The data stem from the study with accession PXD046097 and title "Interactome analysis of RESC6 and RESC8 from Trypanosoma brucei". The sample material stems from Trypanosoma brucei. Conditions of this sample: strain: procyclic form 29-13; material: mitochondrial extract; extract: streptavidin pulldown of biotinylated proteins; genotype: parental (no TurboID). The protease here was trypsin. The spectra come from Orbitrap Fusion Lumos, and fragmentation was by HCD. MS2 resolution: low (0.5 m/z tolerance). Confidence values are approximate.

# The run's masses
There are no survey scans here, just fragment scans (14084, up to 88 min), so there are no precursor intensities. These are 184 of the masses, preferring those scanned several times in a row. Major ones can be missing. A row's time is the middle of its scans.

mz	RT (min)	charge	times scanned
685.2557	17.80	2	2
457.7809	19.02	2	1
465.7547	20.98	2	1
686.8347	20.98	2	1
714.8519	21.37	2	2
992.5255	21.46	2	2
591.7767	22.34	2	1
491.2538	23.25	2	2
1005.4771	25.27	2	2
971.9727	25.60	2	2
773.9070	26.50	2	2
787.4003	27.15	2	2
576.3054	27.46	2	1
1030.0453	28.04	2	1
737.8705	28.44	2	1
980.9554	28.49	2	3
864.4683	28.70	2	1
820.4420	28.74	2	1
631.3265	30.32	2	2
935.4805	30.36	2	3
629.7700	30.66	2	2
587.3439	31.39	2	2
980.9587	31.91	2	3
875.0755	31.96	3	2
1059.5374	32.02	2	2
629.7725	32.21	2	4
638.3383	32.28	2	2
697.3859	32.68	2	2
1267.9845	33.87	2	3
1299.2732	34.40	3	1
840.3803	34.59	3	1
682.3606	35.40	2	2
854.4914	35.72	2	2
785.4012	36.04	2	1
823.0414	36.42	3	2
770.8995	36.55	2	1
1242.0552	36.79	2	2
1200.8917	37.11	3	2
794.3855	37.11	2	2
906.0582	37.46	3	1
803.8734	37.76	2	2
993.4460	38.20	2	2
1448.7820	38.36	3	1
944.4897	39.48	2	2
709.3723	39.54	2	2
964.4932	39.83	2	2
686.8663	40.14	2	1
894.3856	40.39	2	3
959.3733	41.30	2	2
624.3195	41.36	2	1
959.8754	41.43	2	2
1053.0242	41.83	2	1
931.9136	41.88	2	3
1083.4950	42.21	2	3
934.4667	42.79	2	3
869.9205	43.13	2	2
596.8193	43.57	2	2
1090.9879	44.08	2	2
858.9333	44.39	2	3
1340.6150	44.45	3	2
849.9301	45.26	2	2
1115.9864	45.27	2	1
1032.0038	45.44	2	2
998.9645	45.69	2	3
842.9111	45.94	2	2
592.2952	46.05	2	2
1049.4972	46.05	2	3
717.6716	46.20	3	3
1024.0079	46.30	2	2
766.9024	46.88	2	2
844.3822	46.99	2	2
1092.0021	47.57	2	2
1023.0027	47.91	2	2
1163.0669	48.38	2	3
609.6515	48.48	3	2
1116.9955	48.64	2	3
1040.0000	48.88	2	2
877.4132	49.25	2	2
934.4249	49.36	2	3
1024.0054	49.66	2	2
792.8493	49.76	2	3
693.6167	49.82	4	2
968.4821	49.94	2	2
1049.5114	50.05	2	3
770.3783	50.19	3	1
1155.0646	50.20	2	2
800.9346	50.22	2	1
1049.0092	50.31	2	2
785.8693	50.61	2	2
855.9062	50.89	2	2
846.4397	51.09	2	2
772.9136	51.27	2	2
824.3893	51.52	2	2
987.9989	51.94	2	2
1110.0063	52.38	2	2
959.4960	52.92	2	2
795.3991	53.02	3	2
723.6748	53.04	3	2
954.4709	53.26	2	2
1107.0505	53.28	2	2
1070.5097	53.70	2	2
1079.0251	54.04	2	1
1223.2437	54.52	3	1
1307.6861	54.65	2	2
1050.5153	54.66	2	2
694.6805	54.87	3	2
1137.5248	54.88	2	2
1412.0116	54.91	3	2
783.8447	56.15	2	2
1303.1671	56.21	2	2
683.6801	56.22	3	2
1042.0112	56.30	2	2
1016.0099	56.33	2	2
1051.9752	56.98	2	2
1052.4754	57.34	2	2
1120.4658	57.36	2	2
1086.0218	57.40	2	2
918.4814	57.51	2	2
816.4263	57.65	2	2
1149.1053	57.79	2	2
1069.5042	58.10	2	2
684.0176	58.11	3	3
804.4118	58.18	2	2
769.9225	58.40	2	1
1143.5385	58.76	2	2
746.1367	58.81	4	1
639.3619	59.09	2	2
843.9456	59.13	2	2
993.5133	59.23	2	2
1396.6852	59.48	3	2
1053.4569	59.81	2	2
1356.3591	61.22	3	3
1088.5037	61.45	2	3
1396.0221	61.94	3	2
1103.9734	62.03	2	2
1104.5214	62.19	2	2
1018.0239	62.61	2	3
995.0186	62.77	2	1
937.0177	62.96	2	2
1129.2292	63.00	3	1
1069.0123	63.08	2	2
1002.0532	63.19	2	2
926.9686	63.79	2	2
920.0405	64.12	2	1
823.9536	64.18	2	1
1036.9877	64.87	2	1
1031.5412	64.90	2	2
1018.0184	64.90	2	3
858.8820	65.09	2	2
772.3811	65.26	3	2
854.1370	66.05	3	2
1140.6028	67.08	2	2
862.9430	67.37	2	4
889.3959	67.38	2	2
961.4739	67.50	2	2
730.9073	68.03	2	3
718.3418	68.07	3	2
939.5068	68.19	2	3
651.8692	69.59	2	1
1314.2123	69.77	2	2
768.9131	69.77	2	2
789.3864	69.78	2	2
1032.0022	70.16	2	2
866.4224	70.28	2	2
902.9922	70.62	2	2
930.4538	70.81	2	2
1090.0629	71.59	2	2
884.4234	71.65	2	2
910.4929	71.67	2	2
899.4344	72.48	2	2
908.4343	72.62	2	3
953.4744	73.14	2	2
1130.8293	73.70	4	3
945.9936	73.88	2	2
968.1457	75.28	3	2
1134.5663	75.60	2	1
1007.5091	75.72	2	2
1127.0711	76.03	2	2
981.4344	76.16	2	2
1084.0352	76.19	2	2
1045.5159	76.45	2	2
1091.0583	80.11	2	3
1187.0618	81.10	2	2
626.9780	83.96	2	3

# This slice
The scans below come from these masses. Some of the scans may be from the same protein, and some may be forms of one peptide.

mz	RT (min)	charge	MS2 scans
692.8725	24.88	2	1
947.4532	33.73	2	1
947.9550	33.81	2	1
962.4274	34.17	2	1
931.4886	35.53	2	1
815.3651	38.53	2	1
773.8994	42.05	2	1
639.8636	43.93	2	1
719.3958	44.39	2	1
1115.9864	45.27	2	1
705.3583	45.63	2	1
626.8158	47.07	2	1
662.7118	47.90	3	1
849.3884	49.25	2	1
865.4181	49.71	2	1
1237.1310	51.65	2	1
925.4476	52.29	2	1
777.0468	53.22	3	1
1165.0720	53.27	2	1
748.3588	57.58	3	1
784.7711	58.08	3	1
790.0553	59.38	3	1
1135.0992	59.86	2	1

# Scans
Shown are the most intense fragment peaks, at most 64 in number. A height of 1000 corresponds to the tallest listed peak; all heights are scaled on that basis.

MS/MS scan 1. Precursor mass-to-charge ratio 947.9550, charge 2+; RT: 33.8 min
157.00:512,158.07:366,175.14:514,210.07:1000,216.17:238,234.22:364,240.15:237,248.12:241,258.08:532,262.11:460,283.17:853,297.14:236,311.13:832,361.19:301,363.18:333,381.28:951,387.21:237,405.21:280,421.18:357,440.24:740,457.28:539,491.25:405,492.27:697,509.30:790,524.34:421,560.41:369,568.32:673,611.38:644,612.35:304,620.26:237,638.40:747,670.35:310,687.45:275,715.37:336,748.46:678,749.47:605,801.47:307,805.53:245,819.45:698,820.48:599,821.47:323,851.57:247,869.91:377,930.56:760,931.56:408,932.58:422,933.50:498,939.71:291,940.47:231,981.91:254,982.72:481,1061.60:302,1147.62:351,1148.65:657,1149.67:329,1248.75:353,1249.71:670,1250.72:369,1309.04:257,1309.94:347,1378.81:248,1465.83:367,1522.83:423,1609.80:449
Leading candidate: GVESGSETSQ[+0.9840]LAHSYVSR
Assignment confidence: very likely, 85%
What each peak is: 175.14 y1; 258.08 a3; 262.11 y2; 361.19 y3; 524.34 y4; 611.38 y5; 612.35 y5 M+1; 748.46 y6; 805.53 y15^2; 819.45 y7; 869.91 y16^2; 932.58 y8; 939.71 precursor-17^2; 1061.60 y9; 1147.62 b12; 1148.65 y10; 1149.67 y10 M+1; 1249.71 y11; 1250.72 y11 M+1; 1378.81 y12; 1465.83 y13; 1522.83 y14; 1609.80 y15

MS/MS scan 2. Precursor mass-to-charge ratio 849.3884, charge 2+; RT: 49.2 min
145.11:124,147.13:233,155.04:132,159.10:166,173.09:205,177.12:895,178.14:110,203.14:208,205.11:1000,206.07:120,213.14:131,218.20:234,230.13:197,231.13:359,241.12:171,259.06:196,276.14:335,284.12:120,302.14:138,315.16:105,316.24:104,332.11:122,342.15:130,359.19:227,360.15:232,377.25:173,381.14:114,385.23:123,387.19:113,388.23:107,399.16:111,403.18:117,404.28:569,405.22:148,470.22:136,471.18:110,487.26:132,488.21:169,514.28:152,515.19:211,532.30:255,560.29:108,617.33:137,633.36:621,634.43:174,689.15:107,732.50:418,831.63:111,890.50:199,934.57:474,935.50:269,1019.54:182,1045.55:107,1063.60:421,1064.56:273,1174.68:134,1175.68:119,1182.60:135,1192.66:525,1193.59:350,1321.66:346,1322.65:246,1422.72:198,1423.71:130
Leading candidate: GFATEEESDVTQWAK
Assignment confidence: near certain, 99%
What each peak is: 147.13 y1; 159.10 imm(W); 177.12 a2; 205.11 b2; 218.20 y2; 276.14 b3; 359.19 b4-18; 377.25 b4; 387.19 y3-17; 404.28 y3; 405.22 y3 M+1; 488.21 b5-18; 514.28 y4-18; 532.30 y4; 617.33 b6-18; 633.36 y5; 634.43 y5 M+1; 732.50 y6; 934.57 y8; 935.50 y8 M+1; 1045.55 y9-18; 1063.60 y9; 1064.56 y9 M+1; 1192.66 y10; 1193.59 y10 M+1; 1321.66 y11; 1322.65 y11 M+1; 1422.72 y12; 1423.71 y12 M+1

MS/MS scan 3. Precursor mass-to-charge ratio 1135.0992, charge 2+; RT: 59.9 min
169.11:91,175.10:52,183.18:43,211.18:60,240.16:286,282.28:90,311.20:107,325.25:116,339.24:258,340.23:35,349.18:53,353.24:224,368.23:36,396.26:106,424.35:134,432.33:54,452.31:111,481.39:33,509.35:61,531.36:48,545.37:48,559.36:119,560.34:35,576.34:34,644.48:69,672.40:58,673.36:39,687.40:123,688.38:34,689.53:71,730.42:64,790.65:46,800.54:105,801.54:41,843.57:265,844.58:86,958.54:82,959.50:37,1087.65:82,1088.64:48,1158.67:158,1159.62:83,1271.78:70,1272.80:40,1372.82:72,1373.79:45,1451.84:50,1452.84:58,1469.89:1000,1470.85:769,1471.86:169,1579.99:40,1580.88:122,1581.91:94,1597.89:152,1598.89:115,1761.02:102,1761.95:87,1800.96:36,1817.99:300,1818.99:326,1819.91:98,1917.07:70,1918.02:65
Leading candidate: IPAAVGYQPTLAEDLGQLQER
Assignment confidence: near certain, 99%
What each peak is: 175.10 y1; 183.18 a2; 211.18 b2; 282.28 b3; 325.25 a4; 353.24 b4; 424.35 a5; 432.33 y3; 452.31 b5; 481.39 a6; 509.35 b6; 545.37 y4; 644.48 a7; 672.40 b7; 730.42 y6; 790.65 y14-18^2; 800.54 b8; 801.54 b8 M+1; 843.57 y7; 844.58 y7 M+1; 958.54 y8; 959.50 y8 M+1; 1087.65 y9; 1088.64 y9 M+1; 1158.67 y10; 1159.62 y10 M+1; 1271.78 y11; 1272.80 y11 M+1; 1372.82 y12; 1373.79 y12 M+1; 1451.84 y13-18; 1452.84 y13-17; 1469.89 y13; 1470.85 y13 M+1; 1580.88 y14-17; 1581.91 y14-17 M+1; 1597.89 y14; 1598.89 y14 M+1; 1761.02 y15; 1761.95 y15 M+1; 1800.96 y16-17; 1817.99 y16; 1818.99 y16 M+1; 1917.07 y17; 1918.02 y17 M+1

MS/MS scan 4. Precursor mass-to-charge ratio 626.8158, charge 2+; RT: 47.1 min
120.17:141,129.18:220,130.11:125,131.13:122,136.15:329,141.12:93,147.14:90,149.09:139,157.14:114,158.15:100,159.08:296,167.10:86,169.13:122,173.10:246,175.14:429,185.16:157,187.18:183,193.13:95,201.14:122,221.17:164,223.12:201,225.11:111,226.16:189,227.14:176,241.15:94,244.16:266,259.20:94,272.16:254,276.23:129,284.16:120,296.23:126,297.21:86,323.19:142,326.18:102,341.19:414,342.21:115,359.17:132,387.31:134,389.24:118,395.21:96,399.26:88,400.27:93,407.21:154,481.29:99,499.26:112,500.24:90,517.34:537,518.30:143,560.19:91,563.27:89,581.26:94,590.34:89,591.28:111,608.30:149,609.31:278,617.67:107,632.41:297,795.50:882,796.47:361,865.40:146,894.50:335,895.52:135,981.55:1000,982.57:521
Leading candidate: DGVSVYDQLTR
Assignment confidence: near certain, 99%
What each peak is: 136.15 imm(Y); 157.14 y1-18; 173.10 b2; 175.14 y1; 244.16 a3; 259.20 y2-17; 272.16 b3; 276.23 y2; 341.19 b4-18; 359.17 b4; 389.24 y3; 517.34 y4; 518.30 y4 M+1; 632.41 y5; 795.50 y6; 796.47 y6 M+1; 894.50 y7; 895.52 y7 M+1; 981.55 y8; 982.57 y8 M+1

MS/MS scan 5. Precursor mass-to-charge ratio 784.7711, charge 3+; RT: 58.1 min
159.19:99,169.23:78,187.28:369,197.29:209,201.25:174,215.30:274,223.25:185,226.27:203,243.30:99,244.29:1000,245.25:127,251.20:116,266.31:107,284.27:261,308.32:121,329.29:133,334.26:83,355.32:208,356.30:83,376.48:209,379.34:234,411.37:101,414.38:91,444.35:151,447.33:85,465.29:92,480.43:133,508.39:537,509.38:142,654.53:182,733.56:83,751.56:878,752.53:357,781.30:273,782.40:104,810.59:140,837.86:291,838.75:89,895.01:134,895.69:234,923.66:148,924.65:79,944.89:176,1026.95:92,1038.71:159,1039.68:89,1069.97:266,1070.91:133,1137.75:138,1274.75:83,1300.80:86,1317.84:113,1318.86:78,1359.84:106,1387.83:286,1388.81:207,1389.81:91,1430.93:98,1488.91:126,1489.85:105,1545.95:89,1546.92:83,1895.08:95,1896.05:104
Leading candidate: LTSYVDLPNRDTLLPPIAEPK
Assignment confidence: near certain, 99%
What each peak is: 187.28 a2; 197.29 b2-18; 215.30 b2; 226.27 y2-18; 244.29 y2; 284.27 b3-18; 355.32 y3-18; 376.48 y7^2; 444.35 y4; 447.33 b4-18; 465.29 b4; 654.53 y6; 733.56 y7-18; 751.56 y7; 752.53 y7 M+1; 781.30 y14^2; 837.86 y15^2; 895.01 y16^2; 944.89 y17^2; 1069.97 y19^2; 1274.75 b11; 1488.91 b13; 1489.85 b13 M+1

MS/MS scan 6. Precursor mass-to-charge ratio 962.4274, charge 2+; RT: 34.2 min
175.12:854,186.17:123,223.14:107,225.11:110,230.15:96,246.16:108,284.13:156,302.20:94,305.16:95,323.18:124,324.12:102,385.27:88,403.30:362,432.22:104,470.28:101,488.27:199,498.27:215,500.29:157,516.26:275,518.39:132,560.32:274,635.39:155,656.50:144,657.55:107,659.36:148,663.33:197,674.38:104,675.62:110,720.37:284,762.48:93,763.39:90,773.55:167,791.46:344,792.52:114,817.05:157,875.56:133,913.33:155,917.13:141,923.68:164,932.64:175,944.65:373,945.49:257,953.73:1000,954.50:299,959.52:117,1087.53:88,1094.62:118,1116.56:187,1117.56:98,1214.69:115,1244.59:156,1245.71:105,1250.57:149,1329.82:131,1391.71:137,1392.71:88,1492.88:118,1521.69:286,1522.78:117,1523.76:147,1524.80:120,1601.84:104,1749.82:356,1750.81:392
Leading candidate: SGFSHFGAPC[+57.0215]SDRDLDR
Assignment confidence: near certain, 99%
What each peak is: 175.12 y1; 385.27 y3-18; 403.30 y3; 488.27 a5; 498.27 b5-18; 500.29 y4-18; 516.26 b5; 518.39 y4; 635.39 a6; 656.50 y5-18; 663.33 b6; 674.38 y5; 720.37 b7; 773.55 y13^2; 791.46 b8; 792.52 b8 M+1; 817.05 y14^2; 875.56 b16^2; 953.73 precursor-18^2; 1116.56 y9-17; 1117.56 y9-17 M+1; 1244.59 y11-17; 1245.71 y11-17 M+1; 1250.57 b12; 1521.69 b14; 1522.78 b14 M+1; 1749.82 b16; 1750.81 b16 M+1

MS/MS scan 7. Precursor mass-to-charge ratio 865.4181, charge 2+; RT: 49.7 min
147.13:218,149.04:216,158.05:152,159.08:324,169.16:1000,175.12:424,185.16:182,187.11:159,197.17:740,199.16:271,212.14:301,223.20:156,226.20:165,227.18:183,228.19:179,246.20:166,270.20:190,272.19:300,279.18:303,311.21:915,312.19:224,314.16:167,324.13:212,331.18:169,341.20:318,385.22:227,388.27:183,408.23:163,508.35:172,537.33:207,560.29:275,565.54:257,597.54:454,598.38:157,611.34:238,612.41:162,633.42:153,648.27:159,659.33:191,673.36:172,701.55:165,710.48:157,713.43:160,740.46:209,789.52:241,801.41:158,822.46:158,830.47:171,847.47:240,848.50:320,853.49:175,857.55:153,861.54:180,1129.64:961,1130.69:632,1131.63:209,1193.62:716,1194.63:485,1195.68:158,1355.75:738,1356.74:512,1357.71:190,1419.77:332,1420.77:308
Leading candidate: PVNPEPQDLEAM[+15.9949]FAR
Assignment confidence: near certain, 99%
What each peak is: 158.05 y1-17; 169.16 a2; 175.12 y1; 197.17 b2; 246.20 y2; 311.21 b3; 408.23 b4; 537.33 b5; 597.54 y10^2; 611.34 y5; 701.55 y12-18^2; 710.48 y12^2; 740.46 y6; 853.49 y7; 1193.62 y10; 1194.63 y10 M+1; 1419.77 y12; 1420.77 y12 M+1

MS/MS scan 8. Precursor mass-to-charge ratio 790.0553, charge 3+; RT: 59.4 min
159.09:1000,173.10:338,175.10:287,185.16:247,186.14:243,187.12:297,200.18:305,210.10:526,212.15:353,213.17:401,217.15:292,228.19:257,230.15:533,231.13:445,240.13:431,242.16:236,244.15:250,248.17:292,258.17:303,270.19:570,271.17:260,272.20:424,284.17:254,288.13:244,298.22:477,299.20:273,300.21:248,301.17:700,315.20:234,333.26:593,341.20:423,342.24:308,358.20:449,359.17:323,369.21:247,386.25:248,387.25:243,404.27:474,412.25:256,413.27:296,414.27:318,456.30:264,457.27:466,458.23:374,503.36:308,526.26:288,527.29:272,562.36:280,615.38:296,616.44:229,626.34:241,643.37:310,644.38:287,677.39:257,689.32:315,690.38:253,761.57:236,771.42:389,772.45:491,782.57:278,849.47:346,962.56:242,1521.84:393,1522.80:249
Leading candidate: TAQVGQDFPDLSFLGDDTGTRK
Assignment confidence: very likely, 90%
What each peak is: 173.10 b2; 284.17 b3-17; 301.17 b3; 386.25 y3-18; 404.27 y3; 457.27 b5; 562.36 y5; 677.39 y6; 761.57 y14^2; 849.47 y8; 962.56 y9; 1521.84 y14; 1522.80 y14 M+1

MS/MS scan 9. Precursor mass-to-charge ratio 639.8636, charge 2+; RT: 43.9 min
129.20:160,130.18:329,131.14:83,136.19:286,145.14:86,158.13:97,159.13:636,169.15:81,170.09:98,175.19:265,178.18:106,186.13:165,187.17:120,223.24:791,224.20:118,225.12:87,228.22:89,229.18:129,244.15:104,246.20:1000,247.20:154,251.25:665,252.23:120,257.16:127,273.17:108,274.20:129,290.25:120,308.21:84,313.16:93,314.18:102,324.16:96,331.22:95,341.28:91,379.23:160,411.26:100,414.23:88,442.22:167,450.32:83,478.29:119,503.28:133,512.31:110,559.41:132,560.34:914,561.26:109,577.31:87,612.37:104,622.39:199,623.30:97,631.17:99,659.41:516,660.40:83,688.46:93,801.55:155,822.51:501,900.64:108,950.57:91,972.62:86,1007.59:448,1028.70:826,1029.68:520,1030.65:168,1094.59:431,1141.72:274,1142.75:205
Leading candidate: HLGAVIEVVDAR
Assignment confidence: near certain, 99%
What each peak is: 158.13 y1-17; 175.19 y1; 223.24 a2; 228.22 y2-18; 229.18 y2-17; 246.20 y2; 251.25 b2; 290.25 b3-18; 308.21 b3; 379.23 b4; 450.32 a5; 478.29 b5; 559.41 y5; 631.17 precursor-18^2; 688.46 y6; 801.55 y7; 900.64 y8 or b9-18; 1028.70 y10; 1029.68 y10 M+1; 1141.72 y11; 1142.75 y11 M+1

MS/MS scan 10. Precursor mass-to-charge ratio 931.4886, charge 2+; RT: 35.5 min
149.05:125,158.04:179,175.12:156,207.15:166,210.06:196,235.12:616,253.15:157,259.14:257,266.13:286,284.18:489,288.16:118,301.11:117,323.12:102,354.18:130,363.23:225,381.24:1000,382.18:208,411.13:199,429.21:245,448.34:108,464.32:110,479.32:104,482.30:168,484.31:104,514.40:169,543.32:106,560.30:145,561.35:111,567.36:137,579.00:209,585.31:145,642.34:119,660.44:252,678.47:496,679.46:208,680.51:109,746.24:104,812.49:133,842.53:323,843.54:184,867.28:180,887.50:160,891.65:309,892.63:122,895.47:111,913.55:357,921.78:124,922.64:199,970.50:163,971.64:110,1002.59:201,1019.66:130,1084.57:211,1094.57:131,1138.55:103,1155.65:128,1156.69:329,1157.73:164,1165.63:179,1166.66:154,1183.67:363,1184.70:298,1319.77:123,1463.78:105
Leading candidate: EEIGLYHQGGVPVTPHK via the M+1 peak
Assignment confidence: near certain, 99%
What each peak is: 259.14 b2; 266.13 y2-18; 284.18 y2; 354.18 b3-18; 363.23 y3-18; 381.24 y3; 382.18 y3 M+1; 429.21 b4; 464.32 y4-18; 482.30 y4; 514.40 a5 or b9^2; 579.00 y11^2; 660.44 y6-18 or y12^2; 678.47 y6; 679.46 y6 M+1; 842.53 b7; 843.54 b7 M+1; 891.65 y9; 892.63 y9 M+1; 970.50 b8; 971.64 b8 M+1; 1002.59 y10-17; 1019.66 y10; 1084.57 b10; 1155.65 a11; 1156.69 y11; 1157.73 y11 M+1; 1165.63 b11-18; 1166.66 b11-18 M+1; 1183.67 b11; 1184.70 b11 M+1; 1319.77 y12; 1463.78 b14-17

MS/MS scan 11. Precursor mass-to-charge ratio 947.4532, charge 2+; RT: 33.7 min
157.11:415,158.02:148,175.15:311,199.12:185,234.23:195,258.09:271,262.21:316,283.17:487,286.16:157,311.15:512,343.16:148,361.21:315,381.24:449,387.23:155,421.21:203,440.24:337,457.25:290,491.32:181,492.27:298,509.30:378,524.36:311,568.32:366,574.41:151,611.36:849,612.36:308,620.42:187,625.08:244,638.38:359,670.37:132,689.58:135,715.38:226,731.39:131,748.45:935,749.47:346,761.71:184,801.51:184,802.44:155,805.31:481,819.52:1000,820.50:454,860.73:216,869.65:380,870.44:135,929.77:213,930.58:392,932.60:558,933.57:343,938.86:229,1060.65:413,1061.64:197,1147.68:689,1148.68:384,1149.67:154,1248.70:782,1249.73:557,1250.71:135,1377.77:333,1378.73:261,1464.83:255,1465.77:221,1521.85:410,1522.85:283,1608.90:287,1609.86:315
Relative to scan 1, this peptide measures about 1.00 Da lighter. Shared peaks include that scan's y3, y4, y5, y6, y7, y8, y15^2 and y16^2.
Leading candidate: GVESGSETSQLAHSYVSR
Assignment confidence: near certain, 99%
What each peak is: 157.11 b2; 175.15 y1; 258.09 a3; 262.21 y2; 286.16 b3; 361.21 y3; 524.36 y4; 574.41 y10^2; 611.36 y5; 612.36 y5 M+1; 625.08 y11^2; 689.58 y12^2; 731.39 y6-17; 748.45 y6; 749.47 y6 M+1; 761.71 y14^2; 801.51 y7-18; 805.31 y15^2; 819.52 y7; 820.50 y7 M+1; 860.73 b17^2 or y16-18^2; 869.65 y16^2; 932.60 y8; 933.57 y8 M+1; 938.86 precursor-18^2; 1060.65 y9; 1061.64 y9 M+1; 1147.68 y10; 1148.68 y10 M+1; 1248.70 y11; 1249.73 y11 M+1; 1377.77 y12; 1378.73 y12 M+1; 1464.83 y13; 1465.77 y13 M+1; 1521.85 y14; 1522.85 y14 M+1; 1608.90 y15; 1609.86 y15 M+1

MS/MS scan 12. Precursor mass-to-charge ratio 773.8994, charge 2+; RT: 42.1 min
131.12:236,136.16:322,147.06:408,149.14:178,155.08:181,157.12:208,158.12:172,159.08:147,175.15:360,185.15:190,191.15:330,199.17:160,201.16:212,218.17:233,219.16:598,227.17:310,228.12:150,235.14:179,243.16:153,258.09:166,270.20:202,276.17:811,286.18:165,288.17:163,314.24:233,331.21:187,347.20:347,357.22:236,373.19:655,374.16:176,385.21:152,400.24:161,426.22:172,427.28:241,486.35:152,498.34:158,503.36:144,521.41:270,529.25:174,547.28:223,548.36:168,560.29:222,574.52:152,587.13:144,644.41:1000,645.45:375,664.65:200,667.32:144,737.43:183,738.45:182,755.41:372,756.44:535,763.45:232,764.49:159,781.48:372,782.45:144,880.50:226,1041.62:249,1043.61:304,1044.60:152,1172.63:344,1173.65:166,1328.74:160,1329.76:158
Leading candidate: FAGVEYVHPSEIAK
Assignment confidence: near certain, 99%
What each peak is: 136.16 imm(Y); 147.06 y1; 191.15 a2; 201.16 b2-18 or y2-17; 218.17 y2; 219.16 b2; 258.09 b3-18; 276.17 b3; 314.24 y3-17; 331.21 y3; 347.20 a4; 357.22 b4-18; 486.35 b5-18; 547.28 y5; 644.41 y6; 645.45 y6 M+1; 667.32 b6; 763.45 y7-18; 781.48 y7; 782.45 y7 M+1; 880.50 y8; 1043.61 y9; 1044.60 y9 M+1; 1172.63 y10; 1173.65 y10 M+1; 1328.74 y12

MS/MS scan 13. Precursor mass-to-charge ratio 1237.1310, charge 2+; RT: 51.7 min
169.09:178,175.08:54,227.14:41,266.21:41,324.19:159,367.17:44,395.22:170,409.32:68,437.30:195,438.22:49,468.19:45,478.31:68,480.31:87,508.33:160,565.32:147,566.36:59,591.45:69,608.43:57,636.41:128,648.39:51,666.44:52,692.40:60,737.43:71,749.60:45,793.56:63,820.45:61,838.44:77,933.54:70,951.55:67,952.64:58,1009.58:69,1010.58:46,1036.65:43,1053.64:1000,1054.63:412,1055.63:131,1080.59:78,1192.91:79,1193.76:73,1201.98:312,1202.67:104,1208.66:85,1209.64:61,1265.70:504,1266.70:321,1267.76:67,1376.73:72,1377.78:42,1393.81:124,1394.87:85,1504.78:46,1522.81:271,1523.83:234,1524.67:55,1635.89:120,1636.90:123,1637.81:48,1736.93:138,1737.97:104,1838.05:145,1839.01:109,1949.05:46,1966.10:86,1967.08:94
Leading candidate: APPEIQTTIEQPDPYTTITTTR
Assignment confidence: near certain, 99%
What each peak is: 169.09 b2; 175.08 y1; 266.21 b3; 367.17 a4; 395.22 b4; 478.31 y4; 480.31 a5; 508.33 b5; 591.45 y5; 608.43 a6; 636.41 b6; 692.40 y6; 737.43 b7; 793.56 y7; 820.45 b8-18; 838.44 b8; 933.54 b9-18; 951.55 b9; 1036.65 y9-17; 1053.64 y9; 1054.63 y9 M+1; 1080.59 b10; 1201.98 y21^2; 1208.66 b11; 1209.64 b11 M+1; 1265.70 y11; 1266.70 y11 M+1; 1376.73 y12-17; 1377.78 y12-17 M+1; 1393.81 y12; 1394.87 y12 M+1; 1504.78 y13-18; 1522.81 y13; 1523.83 y13 M+1; 1635.89 y14; 1636.90 y14 M+1; 1736.93 y15; 1737.97 y15 M+1; 1838.05 y16; 1839.01 y16 M+1; 1949.05 y17-17; 1966.10 y17; 1967.08 y17 M+1

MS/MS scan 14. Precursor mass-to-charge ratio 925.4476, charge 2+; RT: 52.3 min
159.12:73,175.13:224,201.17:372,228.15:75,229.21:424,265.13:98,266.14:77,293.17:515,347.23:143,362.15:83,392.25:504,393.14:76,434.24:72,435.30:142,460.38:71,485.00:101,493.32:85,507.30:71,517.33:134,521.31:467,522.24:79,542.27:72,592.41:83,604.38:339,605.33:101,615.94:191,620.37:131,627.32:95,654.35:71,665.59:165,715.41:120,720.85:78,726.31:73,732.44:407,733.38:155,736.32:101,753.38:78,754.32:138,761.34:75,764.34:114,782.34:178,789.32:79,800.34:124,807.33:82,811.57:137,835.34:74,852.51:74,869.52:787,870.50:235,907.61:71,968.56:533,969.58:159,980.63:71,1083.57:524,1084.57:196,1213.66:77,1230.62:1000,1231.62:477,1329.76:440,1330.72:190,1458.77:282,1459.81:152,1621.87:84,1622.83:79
Leading candidate: DLYEVFDVHQSGGVER
Assignment confidence: near certain, 99%
What each peak is: 175.13 y1; 201.17 a2; 229.21 b2; 392.25 b3; 393.14 b3 M+1; 435.30 y8^2; 460.38 y4; 485.00 y9^2; 493.32 a4; 517.33 y5; 521.31 b4; 522.24 b4 M+1; 542.27 y10^2; 592.41 a5; 604.38 y6; 605.33 y6 M+1; 615.94 y11^2; 620.37 b5; 665.59 y12^2; 715.41 y7-17; 720.85 y13-18^2; 732.44 y7; 733.38 y7 M+1; 811.57 y14^2; 852.51 y8-17; 869.52 y8; 870.50 y8 M+1; 968.56 y9; 969.58 y9 M+1; 1083.57 y10; 1084.57 y10 M+1; 1213.66 y11-17; 1230.62 y11; 1231.62 y11 M+1; 1329.76 y12; 1330.72 y12 M+1; 1458.77 y13; 1459.81 y13 M+1; 1621.87 y14; 1622.83 y14 M+1

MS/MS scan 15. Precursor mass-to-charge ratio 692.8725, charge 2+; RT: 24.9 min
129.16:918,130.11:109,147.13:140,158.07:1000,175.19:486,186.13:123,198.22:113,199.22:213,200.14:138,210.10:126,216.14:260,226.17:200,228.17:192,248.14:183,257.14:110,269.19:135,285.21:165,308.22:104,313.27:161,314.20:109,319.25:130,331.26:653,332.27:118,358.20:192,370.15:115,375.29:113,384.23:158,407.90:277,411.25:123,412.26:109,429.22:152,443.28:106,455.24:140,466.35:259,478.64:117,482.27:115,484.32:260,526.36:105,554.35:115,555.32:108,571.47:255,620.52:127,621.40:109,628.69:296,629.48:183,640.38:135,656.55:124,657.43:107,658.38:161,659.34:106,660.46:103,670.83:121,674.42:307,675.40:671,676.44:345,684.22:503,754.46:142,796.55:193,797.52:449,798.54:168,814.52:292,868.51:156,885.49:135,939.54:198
Leading candidate: GSVNAAAPGTIDRR
Assignment confidence: near certain, 99%
What each peak is: 175.19 y1; 216.14 a3; 226.17 b3-18; 313.27 y2-18; 331.26 y2; 358.20 b4; 407.90 y7^2; 411.25 b5-18; 429.22 b5; 443.28 y8^2; 482.27 b6-18; 554.35 b7-17; 571.47 y11^2 or b7; 660.46 y5; 684.22 precursor-18^2; 797.52 y7-17; 798.54 y7-17 M+1; 814.52 y7; 868.51 y8-17; 885.49 y8; 939.54 b11

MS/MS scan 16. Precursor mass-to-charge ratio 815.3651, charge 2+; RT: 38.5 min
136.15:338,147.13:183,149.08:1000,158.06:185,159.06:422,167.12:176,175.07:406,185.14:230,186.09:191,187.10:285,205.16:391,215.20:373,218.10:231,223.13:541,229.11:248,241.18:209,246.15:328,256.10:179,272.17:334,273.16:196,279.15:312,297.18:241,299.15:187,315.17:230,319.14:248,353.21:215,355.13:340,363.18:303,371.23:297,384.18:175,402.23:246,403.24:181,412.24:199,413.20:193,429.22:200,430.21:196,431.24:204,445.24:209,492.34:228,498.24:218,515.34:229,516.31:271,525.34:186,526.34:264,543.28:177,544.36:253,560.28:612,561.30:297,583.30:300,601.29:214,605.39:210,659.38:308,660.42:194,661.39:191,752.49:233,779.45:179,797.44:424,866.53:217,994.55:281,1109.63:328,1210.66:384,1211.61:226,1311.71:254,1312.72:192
Leading candidate: C[+57.0215]GTTTDQNFLESTR
Assignment confidence: near certain, 99%
What each peak is: 158.06 y1-17; 175.07 y1; 218.10 b2; 319.14 b3; 363.18 y3; 402.23 b4-18; 492.34 y4; 605.39 y5; 752.49 y6; 866.53 y7; 994.55 y8; 1109.63 y9; 1210.66 y10; 1211.61 y10 M+1; 1311.71 y11; 1312.72 y11 M+1

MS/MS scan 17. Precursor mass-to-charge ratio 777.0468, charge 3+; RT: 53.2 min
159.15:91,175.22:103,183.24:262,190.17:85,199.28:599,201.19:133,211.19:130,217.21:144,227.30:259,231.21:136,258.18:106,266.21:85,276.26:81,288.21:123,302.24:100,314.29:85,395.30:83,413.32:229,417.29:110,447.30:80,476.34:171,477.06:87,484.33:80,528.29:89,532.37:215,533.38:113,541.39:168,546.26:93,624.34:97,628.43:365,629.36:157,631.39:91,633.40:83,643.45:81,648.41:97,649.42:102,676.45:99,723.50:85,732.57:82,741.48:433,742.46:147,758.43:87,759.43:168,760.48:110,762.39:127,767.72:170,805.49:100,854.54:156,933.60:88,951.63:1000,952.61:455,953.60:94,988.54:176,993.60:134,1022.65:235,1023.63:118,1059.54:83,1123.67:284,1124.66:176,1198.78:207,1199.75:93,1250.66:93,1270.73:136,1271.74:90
Leading candidate: LLSEAEDDDAFTAPILSGAHEK
Assignment confidence: near certain, 99%
What each peak is: 199.28 a2; 227.30 b2; 276.26 y2; 314.29 b3; 395.30 y3-18; 413.32 y3; 476.34 y9^2; 484.33 y4; 541.39 y5; 628.43 y6; 629.36 y6 M+1; 643.45 b6; 723.50 y7-18; 741.48 y7; 742.46 y7 M+1; 758.43 b7; 854.54 y8; 933.60 y9-18; 951.63 y9; 952.61 y9 M+1; 988.54 b9; 1022.65 y10; 1023.63 y10 M+1; 1059.54 b10; 1123.67 y11; 1124.66 y11 M+1; 1270.73 y12; 1271.74 y12 M+1

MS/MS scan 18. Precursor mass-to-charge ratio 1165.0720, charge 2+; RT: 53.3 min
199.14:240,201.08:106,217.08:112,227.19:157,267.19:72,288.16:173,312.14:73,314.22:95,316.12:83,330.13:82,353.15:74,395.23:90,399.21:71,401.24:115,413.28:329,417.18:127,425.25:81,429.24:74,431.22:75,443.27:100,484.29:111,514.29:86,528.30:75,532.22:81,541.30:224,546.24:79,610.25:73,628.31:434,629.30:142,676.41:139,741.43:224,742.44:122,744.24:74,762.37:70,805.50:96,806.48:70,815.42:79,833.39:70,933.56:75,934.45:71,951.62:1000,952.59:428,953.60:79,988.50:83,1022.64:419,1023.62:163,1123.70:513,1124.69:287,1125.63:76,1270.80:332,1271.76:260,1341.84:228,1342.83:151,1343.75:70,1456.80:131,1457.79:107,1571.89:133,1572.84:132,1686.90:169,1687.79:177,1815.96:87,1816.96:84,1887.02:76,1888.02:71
The same neutral mass as scan 17, at another charge and at about the same time. The peaks in common include scan 17's y4, y5, y6, y7, y9, y10, y11 and y12.
Leading candidate: LLSEAEDDDAFTAPILSGAHEK
Assignment confidence: near certain, 99%
What each peak is: 199.14 a2; 227.19 b2; 314.22 b3; 395.23 y3-18; 413.28 y3; 425.25 b4-18; 443.27 b4; 484.29 y4; 514.29 b5; 541.30 y5; 610.25 y6-18; 628.31 y6; 629.30 y6 M+1; 741.43 y7; 742.44 y7 M+1; 933.56 y9-18; 951.62 y9; 952.59 y9 M+1; 988.50 b9; 1022.64 y10; 1023.62 y10 M+1; 1123.70 y11; 1124.69 y11 M+1; 1270.80 y12; 1271.76 y12 M+1; 1341.84 y13; 1342.83 y13 M+1; 1456.80 y14; 1457.79 y14 M+1; 1571.89 y15; 1572.84 y15 M+1; 1686.90 y16; 1687.79 y16 M+1; 1815.96 y17; 1816.96 y17 M+1; 1887.02 y18; 1888.02 y18 M+1

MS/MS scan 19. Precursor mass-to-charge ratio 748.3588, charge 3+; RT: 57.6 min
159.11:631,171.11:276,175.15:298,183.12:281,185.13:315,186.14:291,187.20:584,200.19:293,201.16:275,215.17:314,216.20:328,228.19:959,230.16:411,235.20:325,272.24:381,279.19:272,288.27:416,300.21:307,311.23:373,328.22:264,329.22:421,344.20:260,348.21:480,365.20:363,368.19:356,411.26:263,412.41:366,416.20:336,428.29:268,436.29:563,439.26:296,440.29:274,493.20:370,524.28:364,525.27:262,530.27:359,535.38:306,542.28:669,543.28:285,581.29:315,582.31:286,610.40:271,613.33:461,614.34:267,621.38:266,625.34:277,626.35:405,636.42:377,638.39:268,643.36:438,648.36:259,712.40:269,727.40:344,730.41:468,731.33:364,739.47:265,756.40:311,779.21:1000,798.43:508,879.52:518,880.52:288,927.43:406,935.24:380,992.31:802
Leading candidate: no peptide assigned

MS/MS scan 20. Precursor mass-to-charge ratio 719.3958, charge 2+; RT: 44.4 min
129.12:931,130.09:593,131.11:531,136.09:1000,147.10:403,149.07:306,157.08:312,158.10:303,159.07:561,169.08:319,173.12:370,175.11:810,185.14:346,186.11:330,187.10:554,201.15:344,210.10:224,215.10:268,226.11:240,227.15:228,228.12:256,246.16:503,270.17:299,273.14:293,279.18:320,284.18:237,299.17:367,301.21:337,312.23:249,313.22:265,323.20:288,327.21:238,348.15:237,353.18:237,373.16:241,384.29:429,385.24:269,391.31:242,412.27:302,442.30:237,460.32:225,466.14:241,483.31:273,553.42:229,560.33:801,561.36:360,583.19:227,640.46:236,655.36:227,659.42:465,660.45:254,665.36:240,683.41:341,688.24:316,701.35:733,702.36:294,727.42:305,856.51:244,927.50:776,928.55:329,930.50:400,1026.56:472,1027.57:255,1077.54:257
Leading candidate: AGLGLVAESSALGHR
Assignment confidence: near certain, 99%
What each peak is: 129.12 b2; 157.08 y1-18; 175.11 y1; 299.17 b4; 312.23 y2; 384.29 a5; 412.27 b5; 483.31 a6; 553.42 y5; 640.46 y6; 655.36 y13^2; 727.42 y7; 856.51 y8; 927.50 y9; 928.55 y9 M+1; 1026.56 y10; 1027.57 y10 M+1

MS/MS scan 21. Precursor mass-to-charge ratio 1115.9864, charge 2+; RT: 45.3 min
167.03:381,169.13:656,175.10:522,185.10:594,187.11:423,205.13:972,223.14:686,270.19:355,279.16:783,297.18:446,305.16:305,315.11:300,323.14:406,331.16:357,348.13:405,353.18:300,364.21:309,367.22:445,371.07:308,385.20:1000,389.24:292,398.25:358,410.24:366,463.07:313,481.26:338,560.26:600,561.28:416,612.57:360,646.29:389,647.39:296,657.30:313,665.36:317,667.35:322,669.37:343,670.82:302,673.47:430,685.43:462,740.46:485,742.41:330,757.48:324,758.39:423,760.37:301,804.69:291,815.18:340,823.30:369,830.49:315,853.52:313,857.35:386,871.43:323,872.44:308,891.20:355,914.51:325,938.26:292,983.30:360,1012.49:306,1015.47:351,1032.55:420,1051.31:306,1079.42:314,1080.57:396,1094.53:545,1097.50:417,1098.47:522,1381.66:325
Leading candidate: unassigned

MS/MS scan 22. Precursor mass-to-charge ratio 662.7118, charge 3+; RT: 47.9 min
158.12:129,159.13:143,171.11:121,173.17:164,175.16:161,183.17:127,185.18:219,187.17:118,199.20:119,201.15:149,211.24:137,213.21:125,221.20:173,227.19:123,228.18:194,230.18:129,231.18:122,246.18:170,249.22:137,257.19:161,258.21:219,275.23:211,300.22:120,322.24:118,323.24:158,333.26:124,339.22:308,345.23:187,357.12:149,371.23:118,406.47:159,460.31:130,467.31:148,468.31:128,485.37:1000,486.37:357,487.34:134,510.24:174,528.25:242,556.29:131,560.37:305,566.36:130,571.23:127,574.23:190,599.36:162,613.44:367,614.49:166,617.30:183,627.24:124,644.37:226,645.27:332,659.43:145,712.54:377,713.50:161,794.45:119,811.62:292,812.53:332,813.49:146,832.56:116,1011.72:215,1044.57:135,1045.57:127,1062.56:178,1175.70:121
Leading candidate: KTFTYNGYSLVVKPLQK
Assignment confidence: near certain, 99%
What each peak is: 213.21 b2-17; 230.18 b2; 257.19 y2-18; 258.21 y2-17; 275.23 y2; 460.31 b4-18; 467.31 y4-18; 485.37 y4; 486.37 y4 M+1; 613.44 y5; 614.49 y5 M+1; 712.54 y6; 713.50 y6 M+1; 794.45 b7-18; 811.62 y7; 812.53 b7; 813.49 b7 M+1; 1011.72 y9; 1044.57 b9-18; 1062.56 b9; 1175.70 b10

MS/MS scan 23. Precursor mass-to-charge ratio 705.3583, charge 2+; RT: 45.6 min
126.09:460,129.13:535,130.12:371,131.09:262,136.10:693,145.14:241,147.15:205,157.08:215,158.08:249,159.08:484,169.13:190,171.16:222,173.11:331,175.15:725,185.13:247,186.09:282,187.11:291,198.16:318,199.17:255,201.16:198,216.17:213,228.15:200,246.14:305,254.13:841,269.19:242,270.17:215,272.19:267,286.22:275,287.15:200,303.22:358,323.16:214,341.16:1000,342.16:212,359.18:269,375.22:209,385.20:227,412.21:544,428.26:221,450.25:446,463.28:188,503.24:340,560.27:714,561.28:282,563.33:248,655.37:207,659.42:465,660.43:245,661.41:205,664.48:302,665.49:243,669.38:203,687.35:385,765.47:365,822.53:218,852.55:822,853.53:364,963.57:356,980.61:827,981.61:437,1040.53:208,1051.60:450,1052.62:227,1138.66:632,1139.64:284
Leading candidate: [+42.0106]-TQSAQSTTLFQR
Assignment confidence: near certain, 99%
What each peak is: 157.08 y1-18; 158.08 y1-17; 175.15 y1; 254.13 b2-18; 272.19 b2; 286.22 y2-17; 303.22 y2; 341.16 b3-18; 359.18 b3; 412.21 b4-18; 450.25 y3; 563.33 y4; 664.48 y5; 765.47 y6; 852.55 y7; 853.53 y7 M+1; 980.61 y8; 981.61 y8 M+1; 1051.60 y9; 1052.62 y9 M+1; 1138.66 y10; 1139.64 y10 M+1

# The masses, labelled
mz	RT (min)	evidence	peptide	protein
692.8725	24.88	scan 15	GSVNAAAPGTIDRR	Tb03.48K5.740
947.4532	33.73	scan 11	GVESGSETSQLAHSYVSR	1F7.200
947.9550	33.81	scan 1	GVESGSETSQ[+0.9840]LAHSYVSR	1F7.200
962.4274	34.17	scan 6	SGFSHFGAPC[+57.0215]SDRDLDR	Tb03.28C22.770
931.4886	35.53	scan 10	EEIGLYHQGGVPVTPHK via the M+1 peak	Present in the outer mitochondrial membrane proteome 10 (Q382L8)
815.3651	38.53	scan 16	C[+57.0215]GTTTDQNFLESTR	Uncharacterized protein (Q583W1)
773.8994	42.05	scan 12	FAGVEYVHPSEIAK	28H13.515
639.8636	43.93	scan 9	HLGAVIEVVDAR	1F7.200
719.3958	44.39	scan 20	AGLGLVAESSALGHR	Tb03.48K5.740
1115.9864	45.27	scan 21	unlabelled	-
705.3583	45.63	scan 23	[+42.0106]-TQSAQSTTLFQR	28H13.515
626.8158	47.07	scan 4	DGVSVYDQLTR	Flagellar radial spoke component, putative (Q385W9)
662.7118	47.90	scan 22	KTFTYNGYSLVVKPLQK	Present in the outer mitochondrial membrane proteome 10 (Q382L8)
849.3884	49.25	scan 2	GFATEEESDVTQWAK	Flagellar radial spoke component, putative (Q385W9)
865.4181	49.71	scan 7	PVNPEPQDLEAM[+15.9949]FAR	Flagellar radial spoke component, putative (Q385W9)
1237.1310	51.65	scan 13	APPEIQTTIEQPDPYTTITTTR	Flagellar radial spoke component, putative (Q385W9)
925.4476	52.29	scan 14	DLYEVFDVHQSGGVER	Tb03.28C22.770
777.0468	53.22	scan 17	LLSEAEDDDAFTAPILSGAHEK	Present in the outer mitochondrial membrane proteome 10 (Q382L8)
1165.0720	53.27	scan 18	LLSEAEDDDAFTAPILSGAHEK	Present in the outer mitochondrial membrane proteome 10 (Q382L8)
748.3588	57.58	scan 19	unlabelled	-
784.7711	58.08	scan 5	LTSYVDLPNRDTLLPPIAEPK	Tb03.28C22.770
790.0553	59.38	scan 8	TAQVGQDFPDLSFLGDDTGTRK	Tb03.48K5.740
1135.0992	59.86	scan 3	IPAAVGYQPTLAEDLGQLQER	Tb427.03.1380

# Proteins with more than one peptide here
- Scans 1, 9 and 11: 2 peptides of Adenylate kinase, putative (1F7.200, Q586D5). These scans cover residues 87-104 and 229-240 of its 260 residues.
- Scans 2, 4, 7 and 13: 4 peptides of Flagellar radial spoke component, putative (Tb11.02.2060, Q385W9). These scans cover residues 2-16, 27-37, 102-123 and 342-356 of its 585 residues.
- Scans 5, 6 and 14: 3 peptides of EF-hand domain-containing protein (Tb03.28C22.770, Q57WB1). These scans cover residues 45-65, 97-112 and 121-137 of its 176 residues.
- Scans 8, 15 and 20: 3 peptides of Uncharacterized protein (Tb03.48K5.740, Q582N9). These scans cover residues 694-707, 812-833 and 1025-1039 of its 1063 residues.
- Scans 10, 17, 18 and 22: 3 peptides of Present in the outer mitochondrial membrane proteome 10 (Tb11.01.4740, Q382L8). These scans cover residues 30-51, 320-336 and 359-375 of its 560 residues.
- Scans 12 and 23: 2 peptides of Paraflagellar rod protein, putative (28H13.515, Q586U8). These scans cover residues 2-13 and 519-532 of its 762 residues.